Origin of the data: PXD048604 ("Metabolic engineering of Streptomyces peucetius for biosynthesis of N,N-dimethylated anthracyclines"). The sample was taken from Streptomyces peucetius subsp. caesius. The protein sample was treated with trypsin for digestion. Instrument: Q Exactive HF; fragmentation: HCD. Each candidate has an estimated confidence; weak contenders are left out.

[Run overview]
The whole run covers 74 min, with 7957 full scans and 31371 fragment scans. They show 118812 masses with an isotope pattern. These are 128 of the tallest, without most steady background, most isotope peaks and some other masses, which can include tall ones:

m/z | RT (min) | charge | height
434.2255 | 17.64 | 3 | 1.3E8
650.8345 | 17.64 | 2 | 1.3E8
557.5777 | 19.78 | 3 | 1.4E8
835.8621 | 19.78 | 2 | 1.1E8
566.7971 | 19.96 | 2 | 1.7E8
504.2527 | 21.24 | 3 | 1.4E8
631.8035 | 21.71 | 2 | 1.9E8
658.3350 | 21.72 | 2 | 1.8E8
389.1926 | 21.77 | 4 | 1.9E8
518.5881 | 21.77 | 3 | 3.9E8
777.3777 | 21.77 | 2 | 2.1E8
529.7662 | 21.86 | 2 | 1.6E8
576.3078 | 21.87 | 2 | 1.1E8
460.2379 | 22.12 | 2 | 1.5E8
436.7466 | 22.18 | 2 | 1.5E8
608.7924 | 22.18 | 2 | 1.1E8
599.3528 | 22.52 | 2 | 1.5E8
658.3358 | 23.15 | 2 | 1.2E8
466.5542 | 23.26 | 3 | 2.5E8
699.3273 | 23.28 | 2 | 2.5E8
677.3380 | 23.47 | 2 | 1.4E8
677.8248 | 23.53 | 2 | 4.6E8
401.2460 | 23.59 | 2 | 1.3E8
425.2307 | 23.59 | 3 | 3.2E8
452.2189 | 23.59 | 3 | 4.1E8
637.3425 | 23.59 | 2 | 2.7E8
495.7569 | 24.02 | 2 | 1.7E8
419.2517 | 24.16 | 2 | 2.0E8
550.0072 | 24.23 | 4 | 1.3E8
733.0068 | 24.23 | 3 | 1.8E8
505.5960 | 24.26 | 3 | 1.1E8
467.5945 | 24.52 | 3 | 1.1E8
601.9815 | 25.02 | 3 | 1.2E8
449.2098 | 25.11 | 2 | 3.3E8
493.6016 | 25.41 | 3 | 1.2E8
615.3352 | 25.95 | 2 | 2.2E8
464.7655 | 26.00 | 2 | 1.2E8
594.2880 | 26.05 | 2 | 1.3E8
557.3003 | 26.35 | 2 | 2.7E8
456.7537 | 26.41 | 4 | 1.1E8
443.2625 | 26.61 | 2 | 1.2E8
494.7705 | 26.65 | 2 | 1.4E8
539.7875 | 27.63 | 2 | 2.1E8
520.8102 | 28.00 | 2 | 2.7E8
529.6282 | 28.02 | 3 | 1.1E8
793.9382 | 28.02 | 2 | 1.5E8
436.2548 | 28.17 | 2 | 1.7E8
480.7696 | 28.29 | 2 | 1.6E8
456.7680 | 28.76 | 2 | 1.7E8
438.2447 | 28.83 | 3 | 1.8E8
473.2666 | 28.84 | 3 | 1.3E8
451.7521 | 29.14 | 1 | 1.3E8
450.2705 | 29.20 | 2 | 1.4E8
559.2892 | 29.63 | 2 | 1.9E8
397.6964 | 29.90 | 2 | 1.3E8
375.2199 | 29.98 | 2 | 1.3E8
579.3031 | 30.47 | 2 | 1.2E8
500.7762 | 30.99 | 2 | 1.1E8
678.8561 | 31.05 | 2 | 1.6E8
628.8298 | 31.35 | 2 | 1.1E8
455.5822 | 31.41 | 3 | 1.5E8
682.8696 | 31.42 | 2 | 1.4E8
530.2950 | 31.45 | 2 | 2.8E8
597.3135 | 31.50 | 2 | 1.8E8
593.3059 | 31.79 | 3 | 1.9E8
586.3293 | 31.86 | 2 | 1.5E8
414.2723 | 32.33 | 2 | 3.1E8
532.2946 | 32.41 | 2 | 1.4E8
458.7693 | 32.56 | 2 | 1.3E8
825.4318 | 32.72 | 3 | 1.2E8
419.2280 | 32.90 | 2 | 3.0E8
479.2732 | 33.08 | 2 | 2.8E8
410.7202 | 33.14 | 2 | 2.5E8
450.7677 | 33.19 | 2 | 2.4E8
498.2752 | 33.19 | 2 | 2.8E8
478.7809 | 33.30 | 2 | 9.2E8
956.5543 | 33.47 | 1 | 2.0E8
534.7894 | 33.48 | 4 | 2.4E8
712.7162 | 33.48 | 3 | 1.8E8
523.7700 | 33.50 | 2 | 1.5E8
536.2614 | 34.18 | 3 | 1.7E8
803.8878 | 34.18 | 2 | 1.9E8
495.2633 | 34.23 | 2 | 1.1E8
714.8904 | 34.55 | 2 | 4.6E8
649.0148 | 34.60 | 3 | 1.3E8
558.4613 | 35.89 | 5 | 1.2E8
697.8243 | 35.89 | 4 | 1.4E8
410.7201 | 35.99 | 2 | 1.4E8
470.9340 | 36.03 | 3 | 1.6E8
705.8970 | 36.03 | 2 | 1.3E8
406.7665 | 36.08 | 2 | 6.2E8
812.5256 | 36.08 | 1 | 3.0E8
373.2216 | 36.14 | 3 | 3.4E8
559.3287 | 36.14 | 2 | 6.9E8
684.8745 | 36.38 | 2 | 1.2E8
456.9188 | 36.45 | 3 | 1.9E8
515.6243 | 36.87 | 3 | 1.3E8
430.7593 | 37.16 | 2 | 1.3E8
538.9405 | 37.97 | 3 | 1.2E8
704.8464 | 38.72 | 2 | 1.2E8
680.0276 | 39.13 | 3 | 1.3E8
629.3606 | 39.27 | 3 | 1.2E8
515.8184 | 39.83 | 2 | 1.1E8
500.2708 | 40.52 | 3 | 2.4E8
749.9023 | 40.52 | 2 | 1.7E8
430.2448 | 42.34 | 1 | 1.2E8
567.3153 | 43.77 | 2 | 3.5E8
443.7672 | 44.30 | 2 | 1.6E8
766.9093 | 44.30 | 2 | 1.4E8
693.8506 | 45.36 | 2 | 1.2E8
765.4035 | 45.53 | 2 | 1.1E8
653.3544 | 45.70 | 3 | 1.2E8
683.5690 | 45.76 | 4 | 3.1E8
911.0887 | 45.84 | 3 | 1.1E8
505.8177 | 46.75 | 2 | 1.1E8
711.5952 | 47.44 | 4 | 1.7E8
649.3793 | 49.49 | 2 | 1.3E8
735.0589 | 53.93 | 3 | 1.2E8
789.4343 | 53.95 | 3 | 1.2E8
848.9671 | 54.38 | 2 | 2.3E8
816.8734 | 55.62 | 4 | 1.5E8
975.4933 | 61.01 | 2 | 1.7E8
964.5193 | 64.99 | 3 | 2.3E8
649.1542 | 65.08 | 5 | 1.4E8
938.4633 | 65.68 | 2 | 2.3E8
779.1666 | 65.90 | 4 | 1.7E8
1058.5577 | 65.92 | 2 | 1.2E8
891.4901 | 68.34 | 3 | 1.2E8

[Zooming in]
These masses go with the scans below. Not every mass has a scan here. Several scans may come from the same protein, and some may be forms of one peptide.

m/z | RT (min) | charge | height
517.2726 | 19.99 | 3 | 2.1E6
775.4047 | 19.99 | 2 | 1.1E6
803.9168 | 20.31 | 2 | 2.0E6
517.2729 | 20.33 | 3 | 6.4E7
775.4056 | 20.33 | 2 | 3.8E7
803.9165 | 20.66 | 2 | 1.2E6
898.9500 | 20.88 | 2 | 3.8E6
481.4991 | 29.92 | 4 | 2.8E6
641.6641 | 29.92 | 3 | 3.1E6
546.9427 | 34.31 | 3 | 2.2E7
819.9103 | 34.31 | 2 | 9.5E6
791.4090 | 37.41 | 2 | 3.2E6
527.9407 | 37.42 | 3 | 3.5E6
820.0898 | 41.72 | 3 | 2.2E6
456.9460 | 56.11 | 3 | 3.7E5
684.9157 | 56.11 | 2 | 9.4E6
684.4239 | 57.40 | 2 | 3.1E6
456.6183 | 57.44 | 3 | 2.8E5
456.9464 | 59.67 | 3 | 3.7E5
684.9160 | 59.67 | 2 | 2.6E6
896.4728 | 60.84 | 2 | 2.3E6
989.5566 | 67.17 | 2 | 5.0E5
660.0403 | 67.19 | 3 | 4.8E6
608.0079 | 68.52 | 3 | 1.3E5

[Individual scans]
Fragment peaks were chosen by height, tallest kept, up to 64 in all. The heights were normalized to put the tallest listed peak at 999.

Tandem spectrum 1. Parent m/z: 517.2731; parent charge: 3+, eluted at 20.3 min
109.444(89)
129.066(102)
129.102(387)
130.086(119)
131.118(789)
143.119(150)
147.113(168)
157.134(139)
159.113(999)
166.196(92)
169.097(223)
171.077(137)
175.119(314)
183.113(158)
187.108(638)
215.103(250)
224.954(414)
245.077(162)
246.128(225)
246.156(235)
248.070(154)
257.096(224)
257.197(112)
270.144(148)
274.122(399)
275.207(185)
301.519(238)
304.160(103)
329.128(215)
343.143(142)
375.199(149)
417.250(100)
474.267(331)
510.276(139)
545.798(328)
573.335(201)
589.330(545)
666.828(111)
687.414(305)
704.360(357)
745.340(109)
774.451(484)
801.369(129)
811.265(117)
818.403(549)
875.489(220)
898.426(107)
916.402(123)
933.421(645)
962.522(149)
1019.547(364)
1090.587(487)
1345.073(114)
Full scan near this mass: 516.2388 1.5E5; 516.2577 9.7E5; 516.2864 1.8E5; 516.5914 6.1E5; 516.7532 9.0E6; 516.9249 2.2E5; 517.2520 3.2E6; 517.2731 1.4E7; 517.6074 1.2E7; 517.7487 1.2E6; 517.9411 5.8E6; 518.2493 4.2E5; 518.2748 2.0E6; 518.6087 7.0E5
Sequence: LC[+57.0215]SVAGSTSAQNVKK, almost certain
Matched peaks: [(1090.59, "y11"), (774.45, "y7"), (274.12, "b2"), (129.10, "y1-H2O"), (1019.55, "y10"), (545.80, "y11^2"), (687.41, "y6"), (246.13, "a2"), (875.49, "y8"), (275.21, "y2"), (147.11, "y1"), (962.52, "y9"), (343.14, "b3-H2O"), (510.28, "y10^2"), (130.09, "y1-NH3"), (257.20, "y2-H2O")]

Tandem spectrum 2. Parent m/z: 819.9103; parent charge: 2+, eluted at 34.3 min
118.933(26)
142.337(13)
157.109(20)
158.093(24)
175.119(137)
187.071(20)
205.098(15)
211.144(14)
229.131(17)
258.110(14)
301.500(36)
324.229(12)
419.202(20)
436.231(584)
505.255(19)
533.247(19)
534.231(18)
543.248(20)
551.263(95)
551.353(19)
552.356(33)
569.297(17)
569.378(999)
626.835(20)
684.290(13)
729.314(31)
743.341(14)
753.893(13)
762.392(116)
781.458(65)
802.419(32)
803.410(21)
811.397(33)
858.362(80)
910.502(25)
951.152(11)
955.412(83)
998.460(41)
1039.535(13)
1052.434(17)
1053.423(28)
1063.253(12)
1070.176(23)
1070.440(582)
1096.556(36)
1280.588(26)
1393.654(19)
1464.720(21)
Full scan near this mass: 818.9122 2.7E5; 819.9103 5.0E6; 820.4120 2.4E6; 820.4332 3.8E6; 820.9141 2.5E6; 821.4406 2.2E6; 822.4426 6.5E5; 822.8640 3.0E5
Sequence: DAAERGEEPDPLLAR, almost certain
Matched peaks: [(569.38, "y5"), (1070.44, "b10"), (175.12, "y1"), (762.39, "y14^2"), (955.41, "b9"), (858.36, "b8"), (781.46, "y7"), (1096.56, "y10"), (552.36, "y5-NH3"), (811.40, "precursor-NH3^2"), (729.31, "b7"), (1053.42, "b10-NH3"), (1280.59, "b12"), (910.50, "y8"), (158.09, "y1-NH3"), (1464.72, "b14"), (543.25, "b5"), (187.07, "b2"), (626.84, "y11^2"), (157.11, "y1-H2O"), (1393.65, "b13"), (1052.43, "b10-H2O"), (229.13, "y2-NH3"), (258.11, "b3"), (211.14, "int(PL)"), (753.89, "y14-NH3^2"), (1039.54, "y9"), (324.23, "int(PLL)")]

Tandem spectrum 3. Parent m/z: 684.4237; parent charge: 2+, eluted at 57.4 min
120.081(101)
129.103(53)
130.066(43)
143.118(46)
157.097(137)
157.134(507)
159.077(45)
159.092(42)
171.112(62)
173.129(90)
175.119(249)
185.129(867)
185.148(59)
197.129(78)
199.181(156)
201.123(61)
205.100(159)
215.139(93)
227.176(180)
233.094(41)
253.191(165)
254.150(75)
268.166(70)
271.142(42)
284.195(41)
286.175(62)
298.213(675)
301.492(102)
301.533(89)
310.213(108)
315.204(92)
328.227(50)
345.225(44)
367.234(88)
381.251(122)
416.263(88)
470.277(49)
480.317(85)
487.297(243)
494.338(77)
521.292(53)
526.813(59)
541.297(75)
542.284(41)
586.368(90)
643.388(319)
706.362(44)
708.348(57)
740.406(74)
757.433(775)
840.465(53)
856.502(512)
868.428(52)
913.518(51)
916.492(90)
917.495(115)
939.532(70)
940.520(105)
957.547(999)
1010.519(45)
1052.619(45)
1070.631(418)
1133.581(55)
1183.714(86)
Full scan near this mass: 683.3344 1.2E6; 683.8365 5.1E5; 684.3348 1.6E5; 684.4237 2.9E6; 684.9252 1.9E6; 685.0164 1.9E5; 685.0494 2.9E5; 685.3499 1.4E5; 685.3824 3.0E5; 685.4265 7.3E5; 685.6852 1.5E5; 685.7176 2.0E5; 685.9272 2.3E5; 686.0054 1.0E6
Sequence: ALLLTVNGVAAGLR, almost certain
Matched peaks: [(957.55, "y10"), (185.13, "b2"), (757.43, "y8"), (298.21, "b3"), (856.50, "y9"), (157.13, "a2"), (1070.63, "y11"), (643.39, "y7"), (175.12, "y1"), (487.30, "y5"), (227.18, "int(LL)"), (199.18, "int(LL-CO)"), (157.10, "int(GV)"), (940.52, "y10-NH3"), (215.14, "int(LT)"), (586.37, "y6"), (173.13, "int(TV-CO)"), (416.26, "y4"), (1183.71, "y12"), (197.13, "int(LT-H2O)"), (494.34, "b5-H2O"), (740.41, "y8-NH3"), (939.53, "y10-H2O"), (171.11, "int(VA)"), (201.12, "int(TV)"), (526.81, "y11-H2O^2"), (129.10, "int(GV-CO)"), (470.28, "y5-NH3"), (143.12, "int(VA-CO)"), (1052.62, "y11-H2O"), (345.23, "y3"), (271.14, "int(VNG)")]

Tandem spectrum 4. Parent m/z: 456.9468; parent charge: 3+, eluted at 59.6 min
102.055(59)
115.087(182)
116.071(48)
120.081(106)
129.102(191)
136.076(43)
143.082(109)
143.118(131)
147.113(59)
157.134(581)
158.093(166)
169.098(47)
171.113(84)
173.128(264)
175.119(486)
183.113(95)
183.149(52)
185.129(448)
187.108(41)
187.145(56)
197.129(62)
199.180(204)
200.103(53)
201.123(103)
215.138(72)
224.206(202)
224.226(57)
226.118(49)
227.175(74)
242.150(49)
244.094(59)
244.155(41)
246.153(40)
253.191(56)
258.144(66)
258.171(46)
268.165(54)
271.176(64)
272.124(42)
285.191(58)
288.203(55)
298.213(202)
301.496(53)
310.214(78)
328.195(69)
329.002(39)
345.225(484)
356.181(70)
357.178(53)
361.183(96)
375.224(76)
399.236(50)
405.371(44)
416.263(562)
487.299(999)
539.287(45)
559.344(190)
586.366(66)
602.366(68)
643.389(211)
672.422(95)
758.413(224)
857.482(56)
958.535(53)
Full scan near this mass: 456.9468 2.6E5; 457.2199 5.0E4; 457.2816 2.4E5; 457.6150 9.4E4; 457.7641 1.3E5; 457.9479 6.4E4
Against scan 3, the neutral mass is about 0.99 Da heavier. The peaks in common include that scan's b2, b3, y1, y3, y4, y5, y6 and y7. Shifted by that mass: that scan's y8 to 758.41, y9 to 857.48, y10 to 958.54.
Sequence: ALLLTVN[+0.9840]GVAAGLR, almost certain
Matched peaks: [(487.30, "y5"), (157.13, "a2"), (416.26, "y4"), (175.12, "y1"), (345.23, "y3"), (185.13, "b2"), (173.13, "int(TV-CO)"), (758.41, "y8"), (643.39, "y7"), (199.18, "int(LL-CO)"), (298.21, "b3"), (115.09, "int(AA-CO)"), (158.09, "y1-NH3"), (143.12, "int(VA-CO)"), (143.08, "int(AA)"), (201.12, "int(TV)"), (183.11, "int(TV-H2O)"), (171.11, "int(VA)"), (227.18, "int(LL)"), (215.14, "int(LT)"), (328.20, "y3-NH3"), (586.37, "y6"), (271.18, "y2-NH3"), (197.13, "int(LT-H2O)"), (857.48, "y9"), (187.15, "int(LT-CO)"), (288.20, "y2"), (958.54, "y10"), (200.10, "int(AAG)"), (399.24, "y4-NH3"), (242.15, "int(VAA)"), (272.12, "int(VN[+0.9840]G)"), (244.16, "y5^2")]

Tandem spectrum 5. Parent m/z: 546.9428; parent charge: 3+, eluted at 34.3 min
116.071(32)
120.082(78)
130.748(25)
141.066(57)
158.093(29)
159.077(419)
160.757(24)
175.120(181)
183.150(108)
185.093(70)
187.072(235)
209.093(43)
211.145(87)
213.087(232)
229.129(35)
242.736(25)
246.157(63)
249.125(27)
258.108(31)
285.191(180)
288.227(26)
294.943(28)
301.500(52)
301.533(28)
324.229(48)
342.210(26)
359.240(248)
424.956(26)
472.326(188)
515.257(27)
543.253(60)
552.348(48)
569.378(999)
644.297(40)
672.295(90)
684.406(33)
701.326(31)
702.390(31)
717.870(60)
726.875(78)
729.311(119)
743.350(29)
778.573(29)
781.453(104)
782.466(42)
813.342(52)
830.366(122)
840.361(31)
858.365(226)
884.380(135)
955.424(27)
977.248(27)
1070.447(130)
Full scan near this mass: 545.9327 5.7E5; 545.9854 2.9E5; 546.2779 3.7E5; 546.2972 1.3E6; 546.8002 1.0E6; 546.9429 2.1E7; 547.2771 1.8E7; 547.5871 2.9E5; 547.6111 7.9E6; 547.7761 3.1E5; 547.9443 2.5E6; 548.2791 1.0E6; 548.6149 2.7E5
The same neutral mass as scan 2, in a different charge state and at about the same time. The peaks in common include scan 2's b5, b7, b8, b9, b10, y1, y5 and y7.
Sequence: DAAERGEEPDPLLAR, almost certain
Matched peaks: [(569.38, "y5"), (159.08, "a2"), (359.24, "y3"), (187.07, "b2"), (213.09, "int(PD)"), (858.37, "b8"), (472.33, "y4"), (175.12, "y1"), (285.19, "y5^2"), (1070.45, "b10"), (830.37, "a8"), (729.31, "b7"), (183.15, "int(PL-CO)"), (781.45, "y7"), (211.15, "int(PL)"), (726.88, "y13^2"), (185.09, "int(PD-CO)"), (246.16, "y2"), (717.87, "y13-H2O^2"), (543.25, "b5"), (324.23, "int(PLL)"), (552.35, "y5-NH3"), (229.13, "y2-NH3"), (684.41, "y6"), (258.11, "b3"), (840.36, "b8-H2O"), (701.33, "a7"), (158.09, "y1-NH3"), (515.26, "a5"), (955.42, "b9"), (342.21, "y3-NH3")]

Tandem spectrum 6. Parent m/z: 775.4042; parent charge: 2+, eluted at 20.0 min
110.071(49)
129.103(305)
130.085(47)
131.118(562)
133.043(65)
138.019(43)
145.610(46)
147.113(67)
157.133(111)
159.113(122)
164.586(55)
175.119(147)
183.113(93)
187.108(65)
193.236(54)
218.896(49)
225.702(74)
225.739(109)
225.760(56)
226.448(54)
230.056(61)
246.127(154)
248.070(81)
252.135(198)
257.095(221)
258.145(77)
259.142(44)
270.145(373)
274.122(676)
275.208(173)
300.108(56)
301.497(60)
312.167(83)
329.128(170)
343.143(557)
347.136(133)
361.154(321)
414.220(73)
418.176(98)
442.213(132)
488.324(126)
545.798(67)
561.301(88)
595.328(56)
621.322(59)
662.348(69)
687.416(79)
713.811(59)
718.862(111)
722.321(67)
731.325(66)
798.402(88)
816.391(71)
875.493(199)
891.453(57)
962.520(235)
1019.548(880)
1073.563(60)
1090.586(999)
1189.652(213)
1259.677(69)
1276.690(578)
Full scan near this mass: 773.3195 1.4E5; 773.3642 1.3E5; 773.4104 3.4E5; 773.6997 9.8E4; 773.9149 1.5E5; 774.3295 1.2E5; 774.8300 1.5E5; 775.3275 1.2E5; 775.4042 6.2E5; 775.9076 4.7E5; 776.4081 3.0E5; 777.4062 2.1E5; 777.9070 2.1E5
Same neutral mass as scan 1, at another charge and at about the same time. The peaks in common include scan 1's y1, y2, y6, y8, y9, y10, y11 and y11^2.
Sequence: LC[+57.0215]SVAGSTSAQNVKK, almost certain
Matched peaks: [(1090.59, "y11"), (1019.55, "y10"), (274.12, "b2"), (1276.69, "y13"), (343.14, "b3-H2O"), (361.15, "b3"), (129.10, "y1-H2O"), (962.52, "y9"), (1189.65, "y12"), (875.49, "y8"), (275.21, "y2"), (329.13, "int(C[+57.0215]SV-H2O)"), (246.13, "a2"), (347.14, "int(C[+57.0215]SV)"), (442.21, "b4-H2O"), (488.32, "y4"), (159.11, "int(SV-CO)"), (718.86, "y14^2"), (418.18, "int(C[+57.0215]SVA)"), (248.07, "int(C[+57.0215]S)"), (687.42, "y6"), (258.15, "int(SVA)"), (147.11, "y1"), (545.80, "y11^2"), (187.11, "int(SV)"), (133.04, "immonium C(cam)"), (1073.56, "y11-NH3"), (595.33, "y12^2"), (130.09, "y1-NH3")]

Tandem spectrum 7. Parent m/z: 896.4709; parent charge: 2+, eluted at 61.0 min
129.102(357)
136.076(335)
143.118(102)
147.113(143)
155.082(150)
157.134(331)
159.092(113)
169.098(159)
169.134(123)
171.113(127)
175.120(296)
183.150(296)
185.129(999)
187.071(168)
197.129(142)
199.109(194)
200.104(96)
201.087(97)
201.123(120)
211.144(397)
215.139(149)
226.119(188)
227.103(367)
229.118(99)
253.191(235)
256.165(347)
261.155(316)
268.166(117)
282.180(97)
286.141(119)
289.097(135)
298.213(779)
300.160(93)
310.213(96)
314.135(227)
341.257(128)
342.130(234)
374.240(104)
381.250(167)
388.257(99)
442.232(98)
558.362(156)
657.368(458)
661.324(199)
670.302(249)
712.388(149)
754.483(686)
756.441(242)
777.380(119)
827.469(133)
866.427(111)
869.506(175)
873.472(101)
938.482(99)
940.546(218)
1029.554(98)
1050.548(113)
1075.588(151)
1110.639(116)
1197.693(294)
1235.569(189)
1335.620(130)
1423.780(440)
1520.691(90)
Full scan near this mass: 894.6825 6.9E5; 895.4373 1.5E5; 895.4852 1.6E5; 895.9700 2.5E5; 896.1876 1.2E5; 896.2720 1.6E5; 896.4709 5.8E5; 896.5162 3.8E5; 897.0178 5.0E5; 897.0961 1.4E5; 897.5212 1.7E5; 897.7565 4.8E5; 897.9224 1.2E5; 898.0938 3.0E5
Sequence: no reliable match

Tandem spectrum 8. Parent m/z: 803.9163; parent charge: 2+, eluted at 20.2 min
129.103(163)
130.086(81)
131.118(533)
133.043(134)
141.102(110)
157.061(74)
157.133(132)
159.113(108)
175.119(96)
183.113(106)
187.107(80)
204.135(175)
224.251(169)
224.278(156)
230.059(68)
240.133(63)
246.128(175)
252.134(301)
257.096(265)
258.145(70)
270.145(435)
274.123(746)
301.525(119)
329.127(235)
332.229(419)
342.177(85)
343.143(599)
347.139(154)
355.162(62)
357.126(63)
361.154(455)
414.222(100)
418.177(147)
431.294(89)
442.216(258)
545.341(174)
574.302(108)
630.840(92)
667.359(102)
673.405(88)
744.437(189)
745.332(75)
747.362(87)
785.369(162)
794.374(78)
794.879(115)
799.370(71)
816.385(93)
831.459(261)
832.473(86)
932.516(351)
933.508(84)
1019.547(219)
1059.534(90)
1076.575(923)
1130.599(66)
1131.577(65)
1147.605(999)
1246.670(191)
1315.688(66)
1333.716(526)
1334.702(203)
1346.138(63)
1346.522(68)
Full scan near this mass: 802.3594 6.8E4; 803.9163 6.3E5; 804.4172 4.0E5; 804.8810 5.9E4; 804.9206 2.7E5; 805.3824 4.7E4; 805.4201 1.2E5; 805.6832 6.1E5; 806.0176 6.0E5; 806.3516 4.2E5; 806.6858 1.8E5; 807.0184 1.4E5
Relative to scan 1, this peptide measures about 57.02 Da heavier. Recurring here: that scan's b2. Shifted by that mass: scan 1's y2 to 332.23, y6 to 744.44, y7 to 831.46, y8 to 932.52, y9 to 1019.55.
Sequence: LC[+57.0215]SVAGSTSAQNVK[+57.0215]K, about even; alternatively LC[+57.0215]SVAGSTSAQNVKK[+57.0215], less likely
The fragments leave the site open.
Matched peaks, assuming the first: [(1147.61, "y11"), (1076.58, "y10"), (274.12, "b2"), (343.14, "b3-H2O"), (1333.72, "y13"), (361.15, "b3"), (332.23, "y2"), (932.52, "y8"), (831.46, "y7"), (442.22, "b4-H2O"), (329.13, "int(C[+57.0215]SV-H2O)"), (1019.55, "y9"), (1246.67, "y12"), (744.44, "y6"), (246.13, "a2"), (545.34, "y4"), (129.10, "y1-H2O"), (347.14, "int(C[+57.0215]SV)"), (418.18, "int(C[+57.0215]SVA)"), (133.04, "immonium C(cam)"), (159.11, "int(SV-CO)"), (574.30, "y11^2"), (667.36, "y13^2"), (1059.53, "y10-NH3"), (431.29, "y3"), (673.41, "y5"), (747.36, "y14^2"), (342.18, "int(QNV)"), (130.09, "y1-NH3"), (187.11, "int(SV)"), (258.15, "int(SVA)"), (1315.69, "y13-H2O"), (1130.60, "y11-NH3"), (240.13, "int(SVA-H2O)")]

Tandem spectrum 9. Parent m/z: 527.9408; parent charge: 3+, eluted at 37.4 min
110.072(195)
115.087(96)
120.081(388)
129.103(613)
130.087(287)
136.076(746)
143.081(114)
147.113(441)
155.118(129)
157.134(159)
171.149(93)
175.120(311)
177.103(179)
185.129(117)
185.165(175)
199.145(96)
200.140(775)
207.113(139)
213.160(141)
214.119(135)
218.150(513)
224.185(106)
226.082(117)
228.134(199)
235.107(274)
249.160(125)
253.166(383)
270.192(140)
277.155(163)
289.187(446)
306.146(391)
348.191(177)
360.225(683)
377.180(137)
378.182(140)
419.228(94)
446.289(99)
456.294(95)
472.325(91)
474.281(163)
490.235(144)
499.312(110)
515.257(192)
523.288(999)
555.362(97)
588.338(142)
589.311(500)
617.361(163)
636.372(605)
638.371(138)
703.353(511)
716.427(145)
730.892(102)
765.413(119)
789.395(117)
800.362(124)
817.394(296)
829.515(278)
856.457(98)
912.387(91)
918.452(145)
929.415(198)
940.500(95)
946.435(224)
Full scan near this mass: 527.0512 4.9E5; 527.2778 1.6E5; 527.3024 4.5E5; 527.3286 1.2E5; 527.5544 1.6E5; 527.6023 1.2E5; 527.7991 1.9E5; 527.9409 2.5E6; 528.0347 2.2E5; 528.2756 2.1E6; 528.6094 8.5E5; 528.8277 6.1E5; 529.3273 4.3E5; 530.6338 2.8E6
Sequence: LRGFDNNELYAAAK, almost certain
Matched peaks: [(523.29, "y5"), (200.14, "y2-H2O"), (136.08, "immonium Y"), (360.23, "y4"), (129.10, "y1-H2O"), (636.37, "y6"), (218.15, "y2"), (703.35, "b6"), (589.31, "b5"), (289.19, "y3"), (147.11, "y1"), (306.15, "int(YAA)"), (120.08, "immonium F"), (253.17, "b2-NH3"), (817.39, "b7"), (130.09, "y1-NH3"), (235.11, "int(YA)"), (946.44, "b8"), (929.42, "b8-NH3"), (348.19, "int(LYA)"), (474.28, "b4"), (277.16, "int(LY)"), (270.19, "b2"), (207.11, "int(YA-CO)"), (377.18, "int(YAAA)"), (214.12, "int(AAA)"), (249.16, "int(LY-CO)"), (800.36, "b7-NH3"), (765.41, "y7"), (143.08, "int(AA)"), (446.29, "a4"), (115.09, "int(AA-CO)"), (419.23, "int(LYAA)")]

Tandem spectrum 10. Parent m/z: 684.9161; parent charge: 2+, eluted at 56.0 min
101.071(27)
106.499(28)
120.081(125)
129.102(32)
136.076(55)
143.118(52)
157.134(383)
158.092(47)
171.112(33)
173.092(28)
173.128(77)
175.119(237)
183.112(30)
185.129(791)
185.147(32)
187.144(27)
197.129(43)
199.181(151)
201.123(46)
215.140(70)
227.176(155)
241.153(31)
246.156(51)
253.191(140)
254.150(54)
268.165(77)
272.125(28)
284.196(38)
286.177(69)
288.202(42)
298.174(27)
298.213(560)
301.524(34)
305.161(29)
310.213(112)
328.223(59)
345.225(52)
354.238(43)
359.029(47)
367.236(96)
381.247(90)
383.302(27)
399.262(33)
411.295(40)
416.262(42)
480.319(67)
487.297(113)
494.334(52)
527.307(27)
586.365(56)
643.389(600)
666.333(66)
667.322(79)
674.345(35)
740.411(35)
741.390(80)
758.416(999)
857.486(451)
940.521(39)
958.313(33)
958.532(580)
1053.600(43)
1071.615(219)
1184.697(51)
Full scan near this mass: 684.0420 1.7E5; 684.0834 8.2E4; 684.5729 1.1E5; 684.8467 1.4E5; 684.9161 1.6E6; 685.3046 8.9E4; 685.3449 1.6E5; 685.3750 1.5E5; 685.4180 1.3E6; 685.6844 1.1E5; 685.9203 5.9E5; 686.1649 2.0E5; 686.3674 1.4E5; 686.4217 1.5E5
The same neutral mass as scan 4, at another charge, but 4 min earlier. The peaks in common include that scan's y3, y4, y5, y6, y7, y8, y9 and y10.
Sequence: ALLLTVN[+0.9840]GVAAGLR, almost certain
Matched peaks: [(758.42, "y8"), (185.13, "b2"), (643.39, "y7"), (958.53, "y10"), (298.21, "b3"), (857.49, "y9"), (157.13, "a2"), (175.12, "y1"), (1071.62, "y11"), (227.18, "int(LL)"), (199.18, "int(LL-CO)"), (487.30, "y5"), (310.21, "int(LLT-H2O)"), (741.39, "y8-NH3"), (173.13, "int(TV-CO)"), (215.14, "int(LT)"), (328.22, "int(LLT)"), (586.37, "y6"), (494.33, "b5-H2O"), (143.12, "int(VA-CO)"), (345.23, "y3"), (1184.70, "y12"), (158.09, "y1-NH3"), (201.12, "int(TV)"), (197.13, "int(LT-H2O)"), (1053.60, "y11-H2O"), (288.20, "y2"), (416.26, "y4"), (411.30, "b4"), (940.52, "y10-H2O"), (171.11, "int(VA)"), (183.11, "int(TV-H2O)"), (272.13, "int(VN[+0.9840]G)"), (383.30, "a4"), (527.31, "y11-H2O^2"), (187.14, "int(LT-CO)")]

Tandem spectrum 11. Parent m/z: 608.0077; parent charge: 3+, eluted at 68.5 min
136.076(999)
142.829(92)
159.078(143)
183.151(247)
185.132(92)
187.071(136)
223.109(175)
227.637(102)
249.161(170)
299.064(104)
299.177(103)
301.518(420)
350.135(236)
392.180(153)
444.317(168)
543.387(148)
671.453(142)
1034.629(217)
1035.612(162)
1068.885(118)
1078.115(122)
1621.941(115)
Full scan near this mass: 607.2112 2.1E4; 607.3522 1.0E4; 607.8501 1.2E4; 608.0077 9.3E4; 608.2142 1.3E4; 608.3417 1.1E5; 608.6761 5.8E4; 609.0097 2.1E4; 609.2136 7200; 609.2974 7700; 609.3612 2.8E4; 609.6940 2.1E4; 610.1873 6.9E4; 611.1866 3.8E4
Sequence: DAYLDPISYLQVALLK, highly likely
Matched peaks: [(136.08, "immonium Y"), (350.14, "b3"), (1034.63, "y9"), (444.32, "y4"), (392.18, "int(YLD)"), (543.39, "y5"), (159.08, "a2"), (671.45, "y6"), (187.07, "b2")]

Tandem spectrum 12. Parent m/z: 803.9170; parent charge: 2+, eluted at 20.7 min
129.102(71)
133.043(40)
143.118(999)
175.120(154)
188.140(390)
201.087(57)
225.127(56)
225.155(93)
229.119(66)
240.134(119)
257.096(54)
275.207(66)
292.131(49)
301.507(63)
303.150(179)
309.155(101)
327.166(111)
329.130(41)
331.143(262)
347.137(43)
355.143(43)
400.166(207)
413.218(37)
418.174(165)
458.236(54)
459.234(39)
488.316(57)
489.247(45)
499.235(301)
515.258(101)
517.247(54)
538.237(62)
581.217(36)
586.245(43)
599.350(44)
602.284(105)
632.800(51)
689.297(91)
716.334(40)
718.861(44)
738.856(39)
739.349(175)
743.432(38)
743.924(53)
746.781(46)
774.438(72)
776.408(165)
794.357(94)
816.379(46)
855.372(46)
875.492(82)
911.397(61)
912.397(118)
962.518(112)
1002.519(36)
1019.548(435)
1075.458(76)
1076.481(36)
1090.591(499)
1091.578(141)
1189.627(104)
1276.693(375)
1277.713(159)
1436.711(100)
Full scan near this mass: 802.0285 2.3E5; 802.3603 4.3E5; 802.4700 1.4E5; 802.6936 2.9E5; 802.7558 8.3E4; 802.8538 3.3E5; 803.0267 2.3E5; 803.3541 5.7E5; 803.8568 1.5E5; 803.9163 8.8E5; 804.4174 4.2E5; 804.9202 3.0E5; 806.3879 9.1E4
Against scan 1, this peptide measures about 57.02 Da heavier. The peaks in common include that scan's y2, y7, y8, y9, y10 and y11. Moved by the same mass: that scan's b2 to 331.14.
Sequence: [+57.0215]-LC[+57.0215]SVAGSTSAQNVKK, more likely than not
Matched peaks: [(143.12, "a1"), (1090.59, "y11"), (1019.55, "y10"), (1276.69, "y13"), (499.24, "b4-H2O"), (331.14, "b2"), (400.17, "b3-H2O"), (303.15, "a2"), (418.17, "b3"), (962.52, "y9"), (1436.71, "y14"), (875.49, "y8"), (774.44, "y7"), (129.10, "y1-H2O"), (275.21, "y2"), (488.32, "y4"), (517.25, "b4"), (489.25, "a4"), (599.35, "y5-NH3"), (718.86, "y14^2"), (347.14, "int(C[+57.0215]SV)"), (133.04, "immonium C(cam)"), (1002.52, "y10-NH3")]

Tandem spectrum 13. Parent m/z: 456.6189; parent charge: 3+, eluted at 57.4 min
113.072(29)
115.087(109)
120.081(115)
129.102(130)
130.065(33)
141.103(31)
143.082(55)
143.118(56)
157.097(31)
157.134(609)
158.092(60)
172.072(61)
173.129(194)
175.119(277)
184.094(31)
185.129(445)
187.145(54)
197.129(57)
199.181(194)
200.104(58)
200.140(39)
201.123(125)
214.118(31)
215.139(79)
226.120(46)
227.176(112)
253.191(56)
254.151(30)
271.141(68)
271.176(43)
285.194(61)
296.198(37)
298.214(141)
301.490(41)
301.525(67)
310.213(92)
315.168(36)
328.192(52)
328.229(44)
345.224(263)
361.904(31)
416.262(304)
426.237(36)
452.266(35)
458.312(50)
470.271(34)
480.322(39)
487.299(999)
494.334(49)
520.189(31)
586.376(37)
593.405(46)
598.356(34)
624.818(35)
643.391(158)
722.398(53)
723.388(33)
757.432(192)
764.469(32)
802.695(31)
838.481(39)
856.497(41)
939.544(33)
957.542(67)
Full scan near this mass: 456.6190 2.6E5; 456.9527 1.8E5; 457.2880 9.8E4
The same neutral mass as scan 3, at another charge and at about the same time. Recurring here: that scan's y3, y4, y5, y6, y7, y8, y9 and y10.
Sequence: ALLLTVNGVAAGLR, almost certain
Matched peaks: [(487.30, "y5"), (157.13, "a2"), (185.13, "b2"), (416.26, "y4"), (175.12, "y1"), (345.22, "y3"), (199.18, "int(LL-CO)"), (173.13, "int(TV-CO)"), (757.43, "y8"), (643.39, "y7"), (298.21, "b3"), (129.10, "int(GV-CO)"), (201.12, "int(TV)"), (227.18, "int(LL)"), (115.09, "int(AA-CO)"), (215.14, "int(LT)"), (271.14, "int(VNG)"), (957.54, "y10"), (172.07, "int(NG)"), (158.09, "y1-NH3"), (200.10, "int(AAG)"), (197.13, "int(LT-H2O)"), (143.08, "int(AA)"), (187.15, "int(LT-CO)"), (494.33, "b5-H2O"), (593.41, "b6-H2O"), (271.18, "y2-NH3"), (856.50, "y9"), (586.38, "y6"), (315.17, "int(TVN)"), (470.27, "y5-NH3"), (939.54, "y10-H2O"), (764.47, "b8-H2O"), (157.10, "int(GV)"), (214.12, "int(VN)")]

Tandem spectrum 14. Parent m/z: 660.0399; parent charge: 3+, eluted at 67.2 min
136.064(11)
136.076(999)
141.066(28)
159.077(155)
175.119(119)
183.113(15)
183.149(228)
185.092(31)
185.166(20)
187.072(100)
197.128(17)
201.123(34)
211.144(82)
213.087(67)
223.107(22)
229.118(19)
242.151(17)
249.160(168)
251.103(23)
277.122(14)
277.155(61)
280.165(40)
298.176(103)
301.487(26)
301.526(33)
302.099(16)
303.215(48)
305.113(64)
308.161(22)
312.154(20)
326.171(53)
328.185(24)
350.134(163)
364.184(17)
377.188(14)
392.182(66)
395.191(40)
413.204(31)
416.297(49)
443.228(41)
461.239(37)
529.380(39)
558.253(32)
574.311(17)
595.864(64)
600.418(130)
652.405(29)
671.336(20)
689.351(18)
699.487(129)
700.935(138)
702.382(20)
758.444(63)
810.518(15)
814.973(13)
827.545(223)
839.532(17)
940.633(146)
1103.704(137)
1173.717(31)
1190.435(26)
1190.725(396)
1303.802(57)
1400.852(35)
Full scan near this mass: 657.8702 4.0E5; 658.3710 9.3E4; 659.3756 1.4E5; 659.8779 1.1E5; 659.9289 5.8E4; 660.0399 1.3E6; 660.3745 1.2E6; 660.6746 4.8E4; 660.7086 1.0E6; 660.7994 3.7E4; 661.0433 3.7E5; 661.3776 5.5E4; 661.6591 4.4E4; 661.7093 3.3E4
Against scan 11, the neutral mass is about 156.10 Da heavier. The peaks in common include that scan's b2 and b3. Shifted by that mass: scan 11's y4 to 600.42 (y5 here), y5 to 699.49 (y6 here), y6 to 827.55 (y7 here), y9 to 1190.73 (y10 here).
Sequence: DAYLDPISYLQVALLKR, almost certain
Matched peaks: [(136.08, "immonium Y"), (1190.73, "y10"), (183.15, "int(PI-CO)"), (827.55, "y7"), (249.16, "int(YL-CO)"), (350.13, "b3"), (159.08, "a2"), (940.63, "y8"), (700.94, "y12^2"), (1103.70, "y9"), (600.42, "y5"), (699.49, "y6"), (175.12, "y1"), (298.18, "int(PIS)"), (187.07, "b2"), (211.14, "int(PI)"), (213.09, "int(DP)"), (392.18, "int(YLD)"), (595.86, "y10^2"), (758.44, "y13^2"), (277.16, "int(YL)"), (1303.80, "y11"), (326.17, "int(LDP)"), (416.30, "y3"), (303.22, "y2"), (280.17, "int(PIS-H2O)"), (529.38, "y4"), (461.24, "int(PISY)"), (1400.85, "y12"), (201.12, "int(IS)"), (1173.72, "y10-NH3"), (185.09, "int(DP-CO)"), (413.20, "int(DPIS)"), (652.41, "y11^2"), (251.10, "int(SY)"), (223.11, "int(SY-CO)"), (702.38, "int(PISYLQ)"), (229.12, "int(LD)"), (242.15, "int(LQ)"), (364.18, "int(ISY)"), (810.52, "y7-NH3"), (183.11, "int(IS-H2O)")]

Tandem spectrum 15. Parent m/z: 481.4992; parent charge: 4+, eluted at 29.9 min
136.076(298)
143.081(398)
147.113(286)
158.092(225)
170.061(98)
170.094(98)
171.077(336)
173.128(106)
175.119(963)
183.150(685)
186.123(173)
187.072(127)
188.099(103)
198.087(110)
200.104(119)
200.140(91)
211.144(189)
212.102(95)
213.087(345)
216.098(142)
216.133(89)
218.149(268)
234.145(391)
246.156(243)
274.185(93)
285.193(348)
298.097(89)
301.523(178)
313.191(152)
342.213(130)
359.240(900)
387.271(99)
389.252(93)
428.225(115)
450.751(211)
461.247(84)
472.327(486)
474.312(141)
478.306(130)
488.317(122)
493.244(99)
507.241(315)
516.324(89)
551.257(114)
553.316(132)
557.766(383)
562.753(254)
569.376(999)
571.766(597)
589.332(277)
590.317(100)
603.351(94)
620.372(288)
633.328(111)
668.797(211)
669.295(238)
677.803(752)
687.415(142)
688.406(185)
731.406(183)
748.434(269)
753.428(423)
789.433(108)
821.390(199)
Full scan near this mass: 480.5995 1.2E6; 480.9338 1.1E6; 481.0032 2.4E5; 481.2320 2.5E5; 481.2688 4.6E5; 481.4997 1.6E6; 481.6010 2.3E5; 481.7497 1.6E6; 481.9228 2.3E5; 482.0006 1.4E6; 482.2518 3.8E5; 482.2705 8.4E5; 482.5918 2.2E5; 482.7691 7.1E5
Relative to scan 5, this peptide measures about 284.16 Da heavier. Shared peaks include scan 5's y1, y2, y3, y4, y5 and y5^2.
Sequence: QRDAAERGEEPDPLLAR, almost certain
Matched peaks: [(569.38, "y5"), (175.12, "y1"), (359.24, "y3"), (677.80, "b12^2"), (183.15, "int(PL-CO)"), (571.77, "b10^2"), (472.33, "y4"), (143.08, "int(AA)"), (285.19, "y5^2"), (213.09, "int(PD)"), (507.24, "b9^2"), (562.75, "b10-H2O^2"), (246.16, "y2"), (669.30, "b12-NH3^2"), (158.09, "y1-NH3"), (668.80, "b12-H2O^2"), (211.14, "int(PL)"), (342.21, "y3-NH3"), (187.07, "int(DA)"), (428.23, "int(AAER)"), (461.25, "y12^3")]

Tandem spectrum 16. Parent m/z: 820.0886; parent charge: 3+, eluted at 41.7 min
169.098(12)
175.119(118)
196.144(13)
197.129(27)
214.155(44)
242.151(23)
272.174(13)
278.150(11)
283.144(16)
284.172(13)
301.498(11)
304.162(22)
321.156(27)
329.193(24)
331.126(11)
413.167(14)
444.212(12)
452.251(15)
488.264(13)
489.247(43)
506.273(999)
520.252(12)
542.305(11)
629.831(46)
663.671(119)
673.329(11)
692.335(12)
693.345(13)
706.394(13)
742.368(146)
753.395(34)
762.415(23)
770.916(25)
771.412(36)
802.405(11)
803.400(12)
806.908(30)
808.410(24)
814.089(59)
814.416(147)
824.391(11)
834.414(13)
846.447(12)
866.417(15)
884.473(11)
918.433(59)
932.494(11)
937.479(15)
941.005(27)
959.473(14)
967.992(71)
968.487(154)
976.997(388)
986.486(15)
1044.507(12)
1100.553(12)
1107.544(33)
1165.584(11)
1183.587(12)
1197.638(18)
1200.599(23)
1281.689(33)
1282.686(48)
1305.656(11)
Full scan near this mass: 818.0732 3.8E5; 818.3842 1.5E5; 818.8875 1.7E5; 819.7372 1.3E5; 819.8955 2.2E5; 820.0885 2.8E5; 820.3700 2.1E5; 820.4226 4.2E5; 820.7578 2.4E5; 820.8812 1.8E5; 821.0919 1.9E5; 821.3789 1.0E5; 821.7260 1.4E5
Sequence: QLLDGYRPGAEALRPEADPAYR, highly likely
Matched peaks: [(506.27, "y4"), (977.00, "b18^2"), (968.49, "b18-NH3^2"), (814.42, "precursor-NH3^3"), (175.12, "y1"), (967.99, "b18-H2O^2"), (814.09, "precursor-H2O^3"), (918.43, "y8"), (629.83, "y11^2"), (214.16, "a2"), (489.25, "y4-NH3"), (771.41, "b14^2 iso1"), (806.91, "y15^2"), (321.16, "y2-NH3"), (770.92, "b14^2"), (242.15, "b2"), (1200.60, "b11"), (986.49, "y18-NH3^2"), (452.25, "b4-H2O"), (413.17, "int(PEAD)"), (488.26, "y4-H2O"), (169.10, "int(PA)"), (692.34, "y6"), (846.45, "b7"), (1100.55, "y20-NH3^2")]

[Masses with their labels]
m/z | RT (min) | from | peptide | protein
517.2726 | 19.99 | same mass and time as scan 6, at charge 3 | LC[+57.0215]SVAGSTSAQNVKK | -
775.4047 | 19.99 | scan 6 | LC[+57.0215]SVAGSTSAQNVKK | -
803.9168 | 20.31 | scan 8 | LC[+57.0215]SVAGSTSAQNVK[+57.0215]K (uncertain) | -
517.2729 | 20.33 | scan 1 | LC[+57.0215]SVAGSTSAQNVKK | -
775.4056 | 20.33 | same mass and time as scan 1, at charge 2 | LC[+57.0215]SVAGSTSAQNVKK | -
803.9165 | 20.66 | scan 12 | [+57.0215]-LC[+57.0215]SVAGSTSAQNVKK (uncertain) | -
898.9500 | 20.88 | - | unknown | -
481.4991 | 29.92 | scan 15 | QRDAAERGEEPDPLLAR | ppc
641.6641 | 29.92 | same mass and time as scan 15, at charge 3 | QRDAAERGEEPDPLLAR | ppc
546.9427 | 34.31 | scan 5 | DAAERGEEPDPLLAR | ppc
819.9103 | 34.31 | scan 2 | DAAERGEEPDPLLAR | ppc
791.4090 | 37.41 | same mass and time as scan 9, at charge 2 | LRGFDNNELYAAAK | -
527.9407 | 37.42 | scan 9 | LRGFDNNELYAAAK | -
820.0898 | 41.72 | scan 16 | QLLDGYRPGAEALRPEADPAYR | -
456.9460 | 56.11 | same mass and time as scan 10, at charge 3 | ALLLTVN[+0.9840]GVAAGLR | ppc
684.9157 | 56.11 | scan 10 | ALLLTVN[+0.9840]GVAAGLR | ppc
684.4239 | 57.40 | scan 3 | ALLLTVNGVAAGLR | ppc
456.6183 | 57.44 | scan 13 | ALLLTVNGVAAGLR | ppc
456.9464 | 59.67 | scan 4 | ALLLTVN[+0.9840]GVAAGLR | ppc
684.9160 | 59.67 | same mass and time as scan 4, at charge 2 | ALLLTVN[+0.9840]GVAAGLR | ppc
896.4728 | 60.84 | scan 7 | unknown | -
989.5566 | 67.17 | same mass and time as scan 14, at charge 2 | DAYLDPISYLQVALLKR | ppc
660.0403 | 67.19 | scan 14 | DAYLDPISYLQVALLKR | ppc
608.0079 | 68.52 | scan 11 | DAYLDPISYLQVALLK | ppc

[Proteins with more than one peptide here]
- Scans 2, 3, 4, 5, 10, 11, 13, 14 and 15: 5 peptides of Phosphoenolpyruvate carboxylase (ppc, A0ABY6I6E5). These scans cover residues 859-906 of its 909 residues.